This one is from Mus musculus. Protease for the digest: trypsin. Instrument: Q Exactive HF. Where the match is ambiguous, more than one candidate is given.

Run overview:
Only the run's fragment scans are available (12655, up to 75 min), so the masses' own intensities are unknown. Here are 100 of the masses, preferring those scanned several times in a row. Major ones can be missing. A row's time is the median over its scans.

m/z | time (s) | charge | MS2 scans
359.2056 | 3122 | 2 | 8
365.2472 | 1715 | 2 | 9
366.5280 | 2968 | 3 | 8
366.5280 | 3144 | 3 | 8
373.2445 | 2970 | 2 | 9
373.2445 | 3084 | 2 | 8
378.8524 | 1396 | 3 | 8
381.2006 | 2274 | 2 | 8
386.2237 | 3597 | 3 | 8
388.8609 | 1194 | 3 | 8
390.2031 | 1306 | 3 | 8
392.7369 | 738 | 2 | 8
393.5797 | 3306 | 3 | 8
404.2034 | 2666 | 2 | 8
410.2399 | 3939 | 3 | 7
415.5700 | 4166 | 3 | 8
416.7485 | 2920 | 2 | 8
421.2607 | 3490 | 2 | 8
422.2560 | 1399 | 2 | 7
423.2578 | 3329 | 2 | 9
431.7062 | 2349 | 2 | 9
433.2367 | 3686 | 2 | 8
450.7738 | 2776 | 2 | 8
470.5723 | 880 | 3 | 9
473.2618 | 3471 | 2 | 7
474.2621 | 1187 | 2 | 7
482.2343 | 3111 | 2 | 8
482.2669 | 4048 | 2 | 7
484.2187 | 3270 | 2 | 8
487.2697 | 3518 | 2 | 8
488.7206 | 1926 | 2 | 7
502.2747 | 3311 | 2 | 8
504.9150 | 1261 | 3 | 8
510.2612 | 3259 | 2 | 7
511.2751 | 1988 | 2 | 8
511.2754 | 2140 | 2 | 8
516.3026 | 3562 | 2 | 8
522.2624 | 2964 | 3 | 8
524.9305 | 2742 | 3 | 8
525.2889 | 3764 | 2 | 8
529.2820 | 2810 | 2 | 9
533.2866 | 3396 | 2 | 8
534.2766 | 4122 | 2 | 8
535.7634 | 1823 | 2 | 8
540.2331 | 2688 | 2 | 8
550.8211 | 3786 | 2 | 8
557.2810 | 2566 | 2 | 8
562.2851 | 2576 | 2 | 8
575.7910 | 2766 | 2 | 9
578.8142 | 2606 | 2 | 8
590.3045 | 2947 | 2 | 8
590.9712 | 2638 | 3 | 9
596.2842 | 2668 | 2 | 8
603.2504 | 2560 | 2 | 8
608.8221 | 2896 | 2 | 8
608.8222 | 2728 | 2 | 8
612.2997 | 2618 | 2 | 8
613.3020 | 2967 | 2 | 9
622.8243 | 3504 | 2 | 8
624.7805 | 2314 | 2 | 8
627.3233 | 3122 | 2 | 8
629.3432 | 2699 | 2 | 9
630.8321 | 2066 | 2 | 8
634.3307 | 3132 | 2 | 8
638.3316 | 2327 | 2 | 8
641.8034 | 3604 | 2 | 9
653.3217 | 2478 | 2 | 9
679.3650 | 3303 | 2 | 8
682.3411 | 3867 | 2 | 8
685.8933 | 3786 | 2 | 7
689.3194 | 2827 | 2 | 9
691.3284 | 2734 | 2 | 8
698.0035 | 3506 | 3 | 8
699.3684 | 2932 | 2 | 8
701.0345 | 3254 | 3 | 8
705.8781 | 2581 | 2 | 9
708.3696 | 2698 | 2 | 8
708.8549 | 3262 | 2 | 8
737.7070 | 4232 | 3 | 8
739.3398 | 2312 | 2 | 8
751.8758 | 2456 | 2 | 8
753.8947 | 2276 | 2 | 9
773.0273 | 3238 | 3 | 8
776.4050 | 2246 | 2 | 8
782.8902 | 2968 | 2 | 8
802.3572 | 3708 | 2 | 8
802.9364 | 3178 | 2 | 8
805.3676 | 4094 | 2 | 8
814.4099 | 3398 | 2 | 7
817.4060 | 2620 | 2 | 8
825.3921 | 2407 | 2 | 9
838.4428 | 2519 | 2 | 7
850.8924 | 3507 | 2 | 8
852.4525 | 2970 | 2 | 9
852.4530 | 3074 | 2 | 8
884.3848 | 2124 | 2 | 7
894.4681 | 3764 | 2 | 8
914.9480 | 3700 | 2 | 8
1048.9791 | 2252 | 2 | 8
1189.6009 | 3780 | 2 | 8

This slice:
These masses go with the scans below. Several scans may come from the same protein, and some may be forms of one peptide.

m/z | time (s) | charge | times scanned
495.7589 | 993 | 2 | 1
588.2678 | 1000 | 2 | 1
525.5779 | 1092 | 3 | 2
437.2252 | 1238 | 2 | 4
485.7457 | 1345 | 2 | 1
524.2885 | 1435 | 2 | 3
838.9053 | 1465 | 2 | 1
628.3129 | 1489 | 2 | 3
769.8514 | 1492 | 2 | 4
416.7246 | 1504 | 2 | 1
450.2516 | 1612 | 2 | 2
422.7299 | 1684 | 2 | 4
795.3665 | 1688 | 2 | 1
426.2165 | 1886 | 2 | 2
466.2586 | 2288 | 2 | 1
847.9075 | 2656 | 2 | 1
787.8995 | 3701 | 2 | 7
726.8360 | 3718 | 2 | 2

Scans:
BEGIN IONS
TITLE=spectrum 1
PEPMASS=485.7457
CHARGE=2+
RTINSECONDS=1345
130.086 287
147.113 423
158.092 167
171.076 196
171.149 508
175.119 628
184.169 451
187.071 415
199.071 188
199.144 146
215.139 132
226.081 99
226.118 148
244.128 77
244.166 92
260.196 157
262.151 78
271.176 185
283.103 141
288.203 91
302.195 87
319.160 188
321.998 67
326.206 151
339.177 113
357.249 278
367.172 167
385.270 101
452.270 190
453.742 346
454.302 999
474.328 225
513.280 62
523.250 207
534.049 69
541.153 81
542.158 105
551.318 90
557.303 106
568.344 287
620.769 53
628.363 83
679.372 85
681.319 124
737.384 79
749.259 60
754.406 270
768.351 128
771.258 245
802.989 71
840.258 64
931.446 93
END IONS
Likeliest peptide: ESGENPPLK (very high, 99%)
Protein: Chromosome-associated kinesin KIF4 (Kif4, P33174)
Annotated peaks: 130.09 y1-17, 147.11 y1, 199.07 b2-18, 260.20 y2, 357.25 y3, 454.30 y4, 551.32 y5-17, 568.34 y5, 679.37 y6-18, 737.38 y7-17, 754.41 y7

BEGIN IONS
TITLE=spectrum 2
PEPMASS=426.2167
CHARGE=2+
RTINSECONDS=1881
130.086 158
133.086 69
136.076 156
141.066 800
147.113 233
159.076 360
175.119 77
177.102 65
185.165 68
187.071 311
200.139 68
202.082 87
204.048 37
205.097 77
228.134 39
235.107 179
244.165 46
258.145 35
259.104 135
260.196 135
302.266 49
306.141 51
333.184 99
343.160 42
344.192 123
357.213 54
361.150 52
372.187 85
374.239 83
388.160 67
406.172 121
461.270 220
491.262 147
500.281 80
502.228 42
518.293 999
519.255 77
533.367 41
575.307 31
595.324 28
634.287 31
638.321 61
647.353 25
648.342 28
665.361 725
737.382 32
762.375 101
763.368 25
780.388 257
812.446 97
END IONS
Likeliest peptide: ADFGSNIK (very high, 99%)
Protein: Remodeling and spacing factor 1 (Rsf1, E9PWW9)
Annotated peaks: 130.09 y1-17, 147.11 y1, 159.08 a2, 177.10 FG-28 internal, 187.07 b2, 200.14 NI-28 internal, 202.08 SN internal, 205.10 FG internal, 228.13 NI internal, 259.10 GSN internal, 260.20 y2, 333.18 y6^2, 357.21 y3-17, 372.19 GSNI internal, 374.24 y3, 406.17 FGSN internal, 461.27 y4, 500.28 y5-18, 518.29 y5, 647.35 y6-18, 665.36 y6, 762.38 y7-18, 763.37 y7-17, 780.39 y7

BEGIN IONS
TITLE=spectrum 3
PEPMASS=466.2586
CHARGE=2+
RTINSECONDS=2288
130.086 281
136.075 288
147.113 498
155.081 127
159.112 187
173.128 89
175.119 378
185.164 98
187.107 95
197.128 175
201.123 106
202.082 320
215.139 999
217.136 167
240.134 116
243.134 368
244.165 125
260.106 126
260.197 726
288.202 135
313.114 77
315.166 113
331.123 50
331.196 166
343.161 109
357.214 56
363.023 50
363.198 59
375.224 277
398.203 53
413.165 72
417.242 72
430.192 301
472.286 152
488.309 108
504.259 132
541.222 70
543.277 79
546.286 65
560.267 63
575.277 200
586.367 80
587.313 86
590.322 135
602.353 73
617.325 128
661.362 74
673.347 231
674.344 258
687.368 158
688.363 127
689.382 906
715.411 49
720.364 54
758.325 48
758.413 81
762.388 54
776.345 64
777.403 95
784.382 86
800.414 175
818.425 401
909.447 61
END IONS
Likeliest peptide: LESNIDLK (very high, 99%)
Protein: ATPase family AAA domain-containing protein 2 (Atad2, Q8CDM1)
Annotated peaks: 130.09 y1-17, 147.11 y1, 202.08 SN internal, 215.14 a2, 243.13 b2, 260.20 y2, 313.11 ESN-18 internal, 315.17 SNI internal, 331.12 ESN internal, 343.16 NID internal, 357.21 y3-18, 375.22 y3, 430.19 SNID internal, 488.31 y4, 602.35 y5, 689.38 y6, 800.41 y7-18, 818.43 y7

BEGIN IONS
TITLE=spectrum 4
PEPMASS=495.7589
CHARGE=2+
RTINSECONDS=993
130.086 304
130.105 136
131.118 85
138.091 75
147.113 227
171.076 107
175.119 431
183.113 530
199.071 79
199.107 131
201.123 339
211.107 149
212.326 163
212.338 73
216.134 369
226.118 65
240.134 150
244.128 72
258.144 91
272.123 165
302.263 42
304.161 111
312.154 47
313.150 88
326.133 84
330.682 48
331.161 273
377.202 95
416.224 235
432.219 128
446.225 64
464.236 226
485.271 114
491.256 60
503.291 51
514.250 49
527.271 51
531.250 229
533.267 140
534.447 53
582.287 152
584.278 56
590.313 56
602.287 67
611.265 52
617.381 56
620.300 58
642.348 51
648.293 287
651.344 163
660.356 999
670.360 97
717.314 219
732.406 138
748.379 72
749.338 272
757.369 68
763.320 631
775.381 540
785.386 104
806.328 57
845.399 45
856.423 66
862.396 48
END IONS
Likeliest peptide: SKDPVSTEK (very high, 99%)
Protein: Zinc finger, MYND-type containing 8 (Zmynd8, A2A482)
Annotated peaks: 130.09 y1-17, 147.11 y1, 199.11 b2-17, 216.13 b2, 258.14 y2-18, 312.15 DPV internal, 313.15 b3-18, 330.68 y6^2, 331.16 b3, 377.20 y3, 446.23 y4-18, 464.24 y4, 514.25 PVSTE internal, 642.35 y6-18, 660.36 y6, 757.37 y7-18, 775.38 y7

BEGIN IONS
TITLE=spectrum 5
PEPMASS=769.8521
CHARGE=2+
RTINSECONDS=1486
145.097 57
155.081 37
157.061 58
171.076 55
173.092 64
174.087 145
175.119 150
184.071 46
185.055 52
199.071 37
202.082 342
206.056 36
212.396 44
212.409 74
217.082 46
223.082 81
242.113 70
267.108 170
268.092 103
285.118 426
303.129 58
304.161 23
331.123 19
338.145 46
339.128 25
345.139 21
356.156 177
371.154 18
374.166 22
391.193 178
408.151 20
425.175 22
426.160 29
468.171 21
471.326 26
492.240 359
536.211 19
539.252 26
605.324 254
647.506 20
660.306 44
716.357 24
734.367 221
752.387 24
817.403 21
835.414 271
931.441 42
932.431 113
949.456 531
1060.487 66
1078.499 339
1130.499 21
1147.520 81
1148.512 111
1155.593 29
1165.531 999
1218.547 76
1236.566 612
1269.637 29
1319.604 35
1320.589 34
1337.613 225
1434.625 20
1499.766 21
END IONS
Likeliest peptide: NSTASENTEITSER (very high, 99%)
Protein: Remodeling and spacing factor 1 (Rsf1, E9PWW9)
Annotated peaks: 145.10 TA-28 internal, 155.08 TA-18 internal, 173.09 TA internal, 174.09 a2, 175.12 y1, 184.07 b2-18, 185.06 b2-17, 199.07 SE-18 internal, 202.08 b2, 217.08 SE internal, 285.12 b3-18, 303.13 b3, 304.16 y2, 331.12 SEN internal, 345.14 ENT internal, 356.16 b4-18, 374.17 b4, 391.19 y3, 492.24 y4, 605.32 y5, 660.31 y12-18^2, 716.36 y6-18, 734.37 y6, 817.40 y7-18, 835.41 y7, 931.44 y8-18, 932.43 y8-17, 949.46 y8, 1060.49 y9-18, 1078.50 y9, 1130.50 b11-18, 1147.52 y10-18, 1148.51 b11, 1165.53 y10, 1218.55 y11-18, 1236.57 y11, 1319.60 y12-18, 1320.59 y12-17, 1337.61 y12

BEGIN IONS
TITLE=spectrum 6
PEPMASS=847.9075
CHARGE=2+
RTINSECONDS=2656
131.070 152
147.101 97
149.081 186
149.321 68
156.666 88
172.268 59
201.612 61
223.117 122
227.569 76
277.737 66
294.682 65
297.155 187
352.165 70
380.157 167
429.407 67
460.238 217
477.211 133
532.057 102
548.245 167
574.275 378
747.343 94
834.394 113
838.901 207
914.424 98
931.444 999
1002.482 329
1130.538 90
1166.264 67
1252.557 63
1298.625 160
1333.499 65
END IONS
Likeliest peptide: QGPGGPAQAPPYPGMNR (high, 90%)
Protein: AT-rich interactive domain-containing protein 1B (Arid1b, E9Q4N7)
Annotated peaks: 297.16 PAQ internal, 380.16 b5-17, 477.21 b6-17, 548.25 b7-17, 574.28 y5, 747.34 b9-17, 834.39 y7, 838.90 prec-18^2, 914.42 y8-17, 931.44 y8, 1002.48 y9, 1130.54 y10, 1298.63 y12

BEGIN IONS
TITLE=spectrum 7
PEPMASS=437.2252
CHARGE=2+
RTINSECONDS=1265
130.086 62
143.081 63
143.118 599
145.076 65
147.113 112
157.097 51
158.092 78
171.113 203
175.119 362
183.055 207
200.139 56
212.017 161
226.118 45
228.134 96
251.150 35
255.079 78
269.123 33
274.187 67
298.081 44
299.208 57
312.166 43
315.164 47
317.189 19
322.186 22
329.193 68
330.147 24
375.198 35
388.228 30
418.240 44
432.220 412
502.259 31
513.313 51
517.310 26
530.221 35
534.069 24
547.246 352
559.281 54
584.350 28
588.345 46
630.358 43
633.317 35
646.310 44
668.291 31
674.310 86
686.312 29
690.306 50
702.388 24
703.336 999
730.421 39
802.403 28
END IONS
Likeliest peptide: AVGVDGAER (very high, 99%)
Protein: PHD finger protein 20-like protein 1 (Phf20l1, Q8CCJ9)
Annotated peaks: 143.12 a2, 157.10 VG internal, 158.09 y1-17, 171.11 b2, 175.12 y1, 200.14 a3, 228.13 b3, 375.20 y3, 432.22 y4, 530.22 y5-17, 547.25 y5, 646.31 y6, 686.31 y7-17, 703.34 y7, 802.40 y8

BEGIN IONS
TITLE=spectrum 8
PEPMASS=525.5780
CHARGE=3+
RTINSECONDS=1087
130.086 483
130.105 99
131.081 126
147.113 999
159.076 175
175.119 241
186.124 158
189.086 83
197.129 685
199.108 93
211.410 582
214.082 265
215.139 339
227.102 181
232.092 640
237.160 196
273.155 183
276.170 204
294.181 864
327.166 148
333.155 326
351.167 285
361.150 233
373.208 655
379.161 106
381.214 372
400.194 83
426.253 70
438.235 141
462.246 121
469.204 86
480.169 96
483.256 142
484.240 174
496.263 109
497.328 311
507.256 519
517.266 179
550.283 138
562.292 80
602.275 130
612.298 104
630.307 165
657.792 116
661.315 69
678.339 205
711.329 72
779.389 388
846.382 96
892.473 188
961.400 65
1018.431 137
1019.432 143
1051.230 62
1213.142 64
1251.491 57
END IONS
Likeliest peptide: ELEGKGDSEEQPEK (very high, 99%)
Protein: AT-rich interactive domain-containing protein 1B (Arid1b, E9Q4N7)
Annotated peaks: 130.09 y1-17, 147.11 y1, 215.14 a2, 373.21 y3, 483.26 y4-18, 484.24 y4-17, 602.28 y11^2, 612.30 y5-18, 630.31 y5, 657.79 y12-18^2, 711.33 b7-18, 846.38 y7, 961.40 y8, 1018.43 y9, 1019.43 y9 isotope
Further peaks fit a co-eluting peptide: SALTQSQSTK (2+), giving 159.08 b2, 550.28 y5, 678.34 y6, 779.39 y7, 892.47 y8

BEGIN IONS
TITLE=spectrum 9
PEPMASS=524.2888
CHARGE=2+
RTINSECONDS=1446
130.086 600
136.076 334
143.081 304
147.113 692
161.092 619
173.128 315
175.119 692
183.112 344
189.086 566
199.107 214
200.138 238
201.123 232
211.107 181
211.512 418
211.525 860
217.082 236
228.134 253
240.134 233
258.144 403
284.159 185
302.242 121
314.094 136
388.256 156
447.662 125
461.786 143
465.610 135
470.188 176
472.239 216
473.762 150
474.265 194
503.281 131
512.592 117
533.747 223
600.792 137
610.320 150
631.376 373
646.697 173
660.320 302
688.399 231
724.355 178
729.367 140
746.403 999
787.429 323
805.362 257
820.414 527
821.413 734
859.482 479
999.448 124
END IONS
Likeliest peptide: TSIDKDIQK (very high, 99%)
Protein: Remodeling and spacing factor 1 (Rsf1, E9PWW9)
Annotated peaks: 130.09 y1-17, 147.11 y1, 161.09 a2, 189.09 b2, 258.14 y2-17, 284.16 b3-18, 388.26 y3, 472.24 IDKD internal, 473.76 y8^2, 503.28 y4, 631.38 y5, 660.32 b6, 746.40 y6, 859.48 y7

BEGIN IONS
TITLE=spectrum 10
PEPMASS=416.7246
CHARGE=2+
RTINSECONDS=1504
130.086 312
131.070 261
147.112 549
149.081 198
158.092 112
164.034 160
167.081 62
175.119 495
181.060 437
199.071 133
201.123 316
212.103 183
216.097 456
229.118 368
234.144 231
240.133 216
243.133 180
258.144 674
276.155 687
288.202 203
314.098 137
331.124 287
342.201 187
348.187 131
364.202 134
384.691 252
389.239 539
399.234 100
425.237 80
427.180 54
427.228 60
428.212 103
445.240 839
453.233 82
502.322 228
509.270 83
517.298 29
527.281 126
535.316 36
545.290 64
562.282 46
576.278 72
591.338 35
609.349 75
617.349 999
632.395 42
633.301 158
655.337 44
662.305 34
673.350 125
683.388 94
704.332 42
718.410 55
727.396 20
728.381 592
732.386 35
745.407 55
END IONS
Likeliest peptide: SQDIIEK (very high, 99%)
Protein: Remodeling and spacing factor 1 (Rsf1, E9PWW9)
Annotated peaks: 130.09 y1-17, 147.11 y1, 199.07 b2-17, 201.12 DI-28 internal, 216.10 b2, 229.12 DI internal, 243.13 IE internal, 258.14 y2-18, 276.16 y2, 314.10 b3-17, 331.12 b3, 342.20 DII internal, 364.20 y6-18^2, 389.24 y3, 427.18 b4-17, 502.32 y4, 617.35 y5, 727.40 y6-18, 728.38 y6-17, 745.41 y6

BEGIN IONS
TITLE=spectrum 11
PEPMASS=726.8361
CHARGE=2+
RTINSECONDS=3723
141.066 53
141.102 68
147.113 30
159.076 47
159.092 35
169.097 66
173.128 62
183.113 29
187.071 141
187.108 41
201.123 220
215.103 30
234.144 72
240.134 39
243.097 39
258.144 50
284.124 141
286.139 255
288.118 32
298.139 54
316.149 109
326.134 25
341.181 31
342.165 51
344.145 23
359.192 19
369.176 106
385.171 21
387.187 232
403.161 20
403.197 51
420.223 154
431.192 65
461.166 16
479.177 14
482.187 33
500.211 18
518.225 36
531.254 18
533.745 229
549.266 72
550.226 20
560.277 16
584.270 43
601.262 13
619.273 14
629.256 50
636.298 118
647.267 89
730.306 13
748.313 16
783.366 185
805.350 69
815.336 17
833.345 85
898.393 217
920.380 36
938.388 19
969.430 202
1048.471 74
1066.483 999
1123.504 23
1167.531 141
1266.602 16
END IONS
Likeliest peptide: no confident match

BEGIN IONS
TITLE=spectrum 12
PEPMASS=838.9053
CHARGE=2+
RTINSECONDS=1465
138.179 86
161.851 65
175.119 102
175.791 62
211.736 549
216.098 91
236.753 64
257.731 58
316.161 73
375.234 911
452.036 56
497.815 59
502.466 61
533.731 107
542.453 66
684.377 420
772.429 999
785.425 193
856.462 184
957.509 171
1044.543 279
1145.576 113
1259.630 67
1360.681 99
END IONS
Likeliest peptide: MANTNTSTATPQGQVR (very high, 99%)
Protein: E1A-binding protein p400 (Ep400, Q8CHI8)
Annotated peaks: 175.12 y1, 684.38 y6, 785.43 y7, 856.46 y8, 957.51 y9, 1044.54 y10, 1259.63 y12, 1360.68 y13

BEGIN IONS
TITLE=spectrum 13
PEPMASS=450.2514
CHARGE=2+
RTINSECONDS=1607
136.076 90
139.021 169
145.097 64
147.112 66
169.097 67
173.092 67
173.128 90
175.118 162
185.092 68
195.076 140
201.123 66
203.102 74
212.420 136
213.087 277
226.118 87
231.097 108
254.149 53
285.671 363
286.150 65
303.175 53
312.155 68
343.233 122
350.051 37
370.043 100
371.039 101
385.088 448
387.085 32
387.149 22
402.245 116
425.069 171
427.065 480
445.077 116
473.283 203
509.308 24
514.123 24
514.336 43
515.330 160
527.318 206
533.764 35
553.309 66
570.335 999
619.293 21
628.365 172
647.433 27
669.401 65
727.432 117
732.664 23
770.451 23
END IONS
Likeliest peptide: ETVPAVQR (very high, 99%)
Protein: Zinc finger, MYND-type containing 8 (Zmynd8, A2A482)
Annotated peaks: 169.10 PA internal, 173.13 TV-28 internal, 175.12 y1, 201.12 TV internal, 203.10 a2, 213.09 b2-18, 231.10 b2, 285.67 y5^2, 286.15 y2-17, 303.18 y2, 312.16 b3-18, 402.25 y3, 473.28 y4, 553.31 y5-17, 570.34 y5, 669.40 y6, 770.45 y7

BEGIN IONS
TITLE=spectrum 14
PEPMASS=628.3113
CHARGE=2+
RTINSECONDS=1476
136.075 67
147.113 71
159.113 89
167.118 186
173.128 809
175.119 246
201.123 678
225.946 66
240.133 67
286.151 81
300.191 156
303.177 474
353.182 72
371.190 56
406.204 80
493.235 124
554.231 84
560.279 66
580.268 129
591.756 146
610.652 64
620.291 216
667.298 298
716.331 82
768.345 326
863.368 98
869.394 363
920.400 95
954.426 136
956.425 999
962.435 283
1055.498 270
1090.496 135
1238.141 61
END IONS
Likeliest peptide: SLVSTTSSSGSSR (very high, 99%)
Protein: Pleckstrin homology domain-containing family G member 3 (Plekhg3, Q4VAC9)
Annotated peaks: 173.13 a2, 175.12 y1, 201.12 b2, 300.19 b3, 406.20 y4, 493.24 y5, 580.27 y6, 667.30 y7, 768.35 y8, 869.39 y9, 956.43 y10, 1055.50 y11

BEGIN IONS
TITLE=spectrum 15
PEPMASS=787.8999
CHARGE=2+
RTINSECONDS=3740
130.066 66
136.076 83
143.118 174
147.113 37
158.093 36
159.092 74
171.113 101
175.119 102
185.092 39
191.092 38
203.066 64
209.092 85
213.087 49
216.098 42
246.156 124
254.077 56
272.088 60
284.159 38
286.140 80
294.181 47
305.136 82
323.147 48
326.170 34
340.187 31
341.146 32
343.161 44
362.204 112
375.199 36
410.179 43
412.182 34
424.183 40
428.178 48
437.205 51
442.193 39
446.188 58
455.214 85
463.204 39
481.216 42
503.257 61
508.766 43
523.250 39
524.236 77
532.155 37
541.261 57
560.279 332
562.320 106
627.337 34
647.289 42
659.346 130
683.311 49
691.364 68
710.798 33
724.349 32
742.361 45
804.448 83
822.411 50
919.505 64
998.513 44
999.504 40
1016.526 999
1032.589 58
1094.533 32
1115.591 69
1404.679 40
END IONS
Likeliest peptide: GIDSSVPDIESLSQK (very high, 99%)
Protein: Remodeling and spacing factor 1 (Rsf1, E9PWW9)
Annotated peaks: 143.12 a2, 147.11 y1, 171.11 b2, 185.09 PD-28 internal, 203.07 DS internal, 213.09 PD internal, 216.10 SQ internal, 284.16 SVP internal, 286.14 b3, 326.17 PDI internal, 362.20 y3, 442.19 b5-18, 455.21 PDIE internal, 508.77 y9^2, 541.26 b6-18, 562.32 y5, 691.36 y6, 804.45 y7, 998.51 y9-18, 999.50 y9-17, 1016.53 y9, 1115.59 y10, 1404.68 y13

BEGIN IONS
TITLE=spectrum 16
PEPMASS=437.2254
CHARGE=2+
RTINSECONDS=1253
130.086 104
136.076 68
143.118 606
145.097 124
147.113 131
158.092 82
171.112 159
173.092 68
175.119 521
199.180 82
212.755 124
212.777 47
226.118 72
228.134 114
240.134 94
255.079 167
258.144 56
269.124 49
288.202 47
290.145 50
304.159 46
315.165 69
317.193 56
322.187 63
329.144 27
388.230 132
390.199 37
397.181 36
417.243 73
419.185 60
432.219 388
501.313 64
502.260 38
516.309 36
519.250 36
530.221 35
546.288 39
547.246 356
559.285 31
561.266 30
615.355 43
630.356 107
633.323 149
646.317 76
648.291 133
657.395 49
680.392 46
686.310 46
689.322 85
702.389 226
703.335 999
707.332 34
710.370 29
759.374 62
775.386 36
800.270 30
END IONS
The same precursor as scan 7 and at about the same time. The peaks in common include that scan's b2, b3, y1, y4, y5, y6 and y7.
Likeliest peptide: AVGVDGAER (very high, 99%)
Protein: PHD finger protein 20-like protein 1 (Phf20l1, Q8CCJ9)
Annotated peaks: 143.12 a2, 158.09 y1-17, 171.11 b2, 175.12 y1, 228.13 b3, 304.16 y2, 329.14 GVDG internal, 432.22 y4, 530.22 y5-17, 547.25 y5, 646.32 y6, 686.31 y7-17, 703.34 y7

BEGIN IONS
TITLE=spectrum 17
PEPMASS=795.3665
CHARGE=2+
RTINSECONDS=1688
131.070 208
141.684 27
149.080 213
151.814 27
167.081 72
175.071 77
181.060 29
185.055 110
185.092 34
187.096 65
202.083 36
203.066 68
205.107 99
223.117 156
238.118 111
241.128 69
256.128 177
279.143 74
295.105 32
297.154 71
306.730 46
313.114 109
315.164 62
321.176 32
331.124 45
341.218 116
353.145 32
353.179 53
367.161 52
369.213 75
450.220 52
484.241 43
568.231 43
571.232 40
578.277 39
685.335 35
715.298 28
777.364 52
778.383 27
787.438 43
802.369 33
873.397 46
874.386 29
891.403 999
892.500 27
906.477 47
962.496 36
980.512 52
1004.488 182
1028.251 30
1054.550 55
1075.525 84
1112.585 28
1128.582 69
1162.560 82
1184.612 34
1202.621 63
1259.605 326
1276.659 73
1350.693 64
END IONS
Likeliest peptide: DSQPSALPSEQESSK (very high, 99%)
Protein: Remodeling and spacing factor 1 (Rsf1, E9PWW9)
Annotated peaks: 167.08 PS-18 internal, 175.07 a2, 185.06 b2-18, 185.09 PS internal, 203.07 b2, 238.12 PSA-18 internal, 256.13 PSA internal, 313.11 b3-18, 321.18 y3, 331.12 b3, 369.21 PSAL internal, 450.22 y4, 568.23 b6-18, 571.23 PSEQE internal, 578.28 y5, 685.34 y13-18^2, 873.40 y8-18, 874.39 y8-17, 891.40 y8, 1004.49 y9, 1075.53 y10, 1162.56 y11, 1259.61 y12

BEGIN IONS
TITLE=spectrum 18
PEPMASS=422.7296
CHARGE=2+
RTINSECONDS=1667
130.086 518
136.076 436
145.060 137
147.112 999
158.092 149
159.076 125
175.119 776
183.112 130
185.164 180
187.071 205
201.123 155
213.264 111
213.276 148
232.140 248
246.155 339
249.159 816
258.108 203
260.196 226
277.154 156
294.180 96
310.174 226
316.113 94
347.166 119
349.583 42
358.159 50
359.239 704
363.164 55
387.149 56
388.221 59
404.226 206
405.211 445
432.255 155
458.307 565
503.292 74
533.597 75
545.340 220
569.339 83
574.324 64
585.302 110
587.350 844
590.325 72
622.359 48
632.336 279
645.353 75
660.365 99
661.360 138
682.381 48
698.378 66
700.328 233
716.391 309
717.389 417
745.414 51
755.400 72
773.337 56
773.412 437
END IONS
Likeliest peptide: AGEEVLAR (very high, 99%)
Protein: PHD finger protein 20-like protein 1 (Phf20l1, Q8CCJ9)
Annotated peaks: 158.09 y1-17, 175.12 y1, 246.16 y2, 258.11 b3, 294.18 y5^2, 316.11 GEE internal, 358.16 EEV internal, 359.24 y3, 387.15 b4, 458.31 y4, 569.34 y5-18, 587.35 y5, 698.38 y6-18, 716.39 y6, 755.40 y7-18, 773.41 y7

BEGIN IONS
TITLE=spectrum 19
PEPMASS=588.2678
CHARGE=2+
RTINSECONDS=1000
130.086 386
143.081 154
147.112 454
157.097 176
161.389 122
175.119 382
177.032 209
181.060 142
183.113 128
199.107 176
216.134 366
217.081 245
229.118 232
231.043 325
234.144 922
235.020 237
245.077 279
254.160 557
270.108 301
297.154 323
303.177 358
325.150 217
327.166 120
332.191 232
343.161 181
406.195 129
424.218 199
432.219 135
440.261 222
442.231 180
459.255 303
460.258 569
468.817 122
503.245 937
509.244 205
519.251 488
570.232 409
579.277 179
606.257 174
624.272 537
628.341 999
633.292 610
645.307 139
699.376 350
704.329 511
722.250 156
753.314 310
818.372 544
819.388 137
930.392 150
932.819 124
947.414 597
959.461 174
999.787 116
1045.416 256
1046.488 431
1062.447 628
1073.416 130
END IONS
Likeliest peptide: IDENANSEQR (very high, 99%)
Protein: E1A-binding protein p400 (Ep400, Q8CHI8)
Annotated peaks: 175.12 y1, 229.12 b2, 303.18 y2, 432.22 y3, 519.25 y4, 633.29 y5, 704.33 y6, 818.37 y7, 930.39 y8-17, 947.41 y8, 1045.42 y9-17, 1062.45 y9

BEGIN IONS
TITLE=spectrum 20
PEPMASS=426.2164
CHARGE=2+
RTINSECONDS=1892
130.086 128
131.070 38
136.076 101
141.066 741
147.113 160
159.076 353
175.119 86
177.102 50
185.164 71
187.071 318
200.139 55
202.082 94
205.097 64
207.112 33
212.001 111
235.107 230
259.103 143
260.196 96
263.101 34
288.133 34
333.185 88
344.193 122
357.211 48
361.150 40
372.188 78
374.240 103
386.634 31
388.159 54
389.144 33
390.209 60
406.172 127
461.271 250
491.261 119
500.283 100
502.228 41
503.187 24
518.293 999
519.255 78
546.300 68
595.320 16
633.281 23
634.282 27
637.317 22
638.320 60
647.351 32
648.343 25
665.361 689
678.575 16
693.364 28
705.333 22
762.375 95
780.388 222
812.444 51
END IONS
The same precursor as scan 2 and at about the same time. Shared peaks include scan 2's y1, y2, y3, y4, y5, y6, y6^2 and y7.
Likeliest peptide: ADFGSNIK (very high, 99%)
Protein: Remodeling and spacing factor 1 (Rsf1, E9PWW9)
Annotated peaks: 130.09 y1-17, 147.11 y1, 159.08 a2, 177.10 FG-28 internal, 187.07 b2, 202.08 SN internal, 205.10 FG internal, 235.11 DF-28 internal, 259.10 GSN internal, 260.20 y2, 263.10 DF internal, 333.19 y6^2, 357.21 y3-17, 372.19 GSNI internal, 374.24 y3, 406.17 FGSN internal, 461.27 y4, 500.28 y5-18, 518.29 y5, 647.35 y6-18, 665.36 y6, 762.38 y7-18, 780.39 y7

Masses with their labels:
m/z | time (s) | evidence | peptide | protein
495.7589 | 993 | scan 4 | SKDPVSTEK | Zmynd8
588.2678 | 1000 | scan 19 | IDENANSEQR | Ep400
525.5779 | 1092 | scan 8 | ELEGKGDSEEQPEK | Arid1b
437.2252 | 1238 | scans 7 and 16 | AVGVDGAER | Phf20l1
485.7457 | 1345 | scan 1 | ESGENPPLK | Kif4
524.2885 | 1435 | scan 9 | TSIDKDIQK | Rsf1
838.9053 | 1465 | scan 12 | MANTNTSTATPQGQVR | Ep400
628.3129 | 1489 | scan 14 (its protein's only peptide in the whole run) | SLVSTTSSSGSSR | Plekhg3 (rests on one peptide)
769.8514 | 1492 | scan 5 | NSTASENTEITSER | Rsf1
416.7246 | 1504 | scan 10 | SQDIIEK | Rsf1
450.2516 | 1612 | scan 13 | ETVPAVQR | Zmynd8
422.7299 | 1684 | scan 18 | AGEEVLAR | Phf20l1
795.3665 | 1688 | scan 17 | DSQPSALPSEQESSK | Rsf1
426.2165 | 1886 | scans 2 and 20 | ADFGSNIK | Rsf1
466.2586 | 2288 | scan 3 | LESNIDLK | Atad2
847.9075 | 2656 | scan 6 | QGPGGPAQAPPYPGMNR | Arid1b
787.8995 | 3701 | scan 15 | GIDSSVPDIESLSQK | Rsf1
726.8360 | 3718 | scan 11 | no label | -

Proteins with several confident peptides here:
- Scans 2, 5, 9, 10, 15, 17 and 20: 6 peptides of Remodeling and spacing factor 1 (Rsf1, E9PWW9). These scans cover residues 356-370, 516-530, 598-606, 718-731 and 1326-1340 of its 1441 residues.
- Scans 4 and 13: 2 peptides of Zinc finger, MYND-type containing 8 (Zmynd8, A2A482). These scans cover residues 7-15 and 790-797 of its 1206 residues.
- Scans 6 and 8: 2 peptides of AT-rich interactive domain-containing protein 1B (Arid1b, E9Q4N7). These scans cover residues 1536-1552 and 1915-1928 of its 2306 residues.
- Scans 7, 16 and 18: 2 peptides of PHD finger protein 20-like protein 1 (Phf20l1, Q8CCJ9). These scans cover residues 89-96 and 289-297 of its 1013 residues.
- Scans 12 and 19: 2 peptides of E1A-binding protein p400 (Ep400, Q8CHI8). These scans cover residues 1487-1502 and 1860-1869 of its 3072 residues.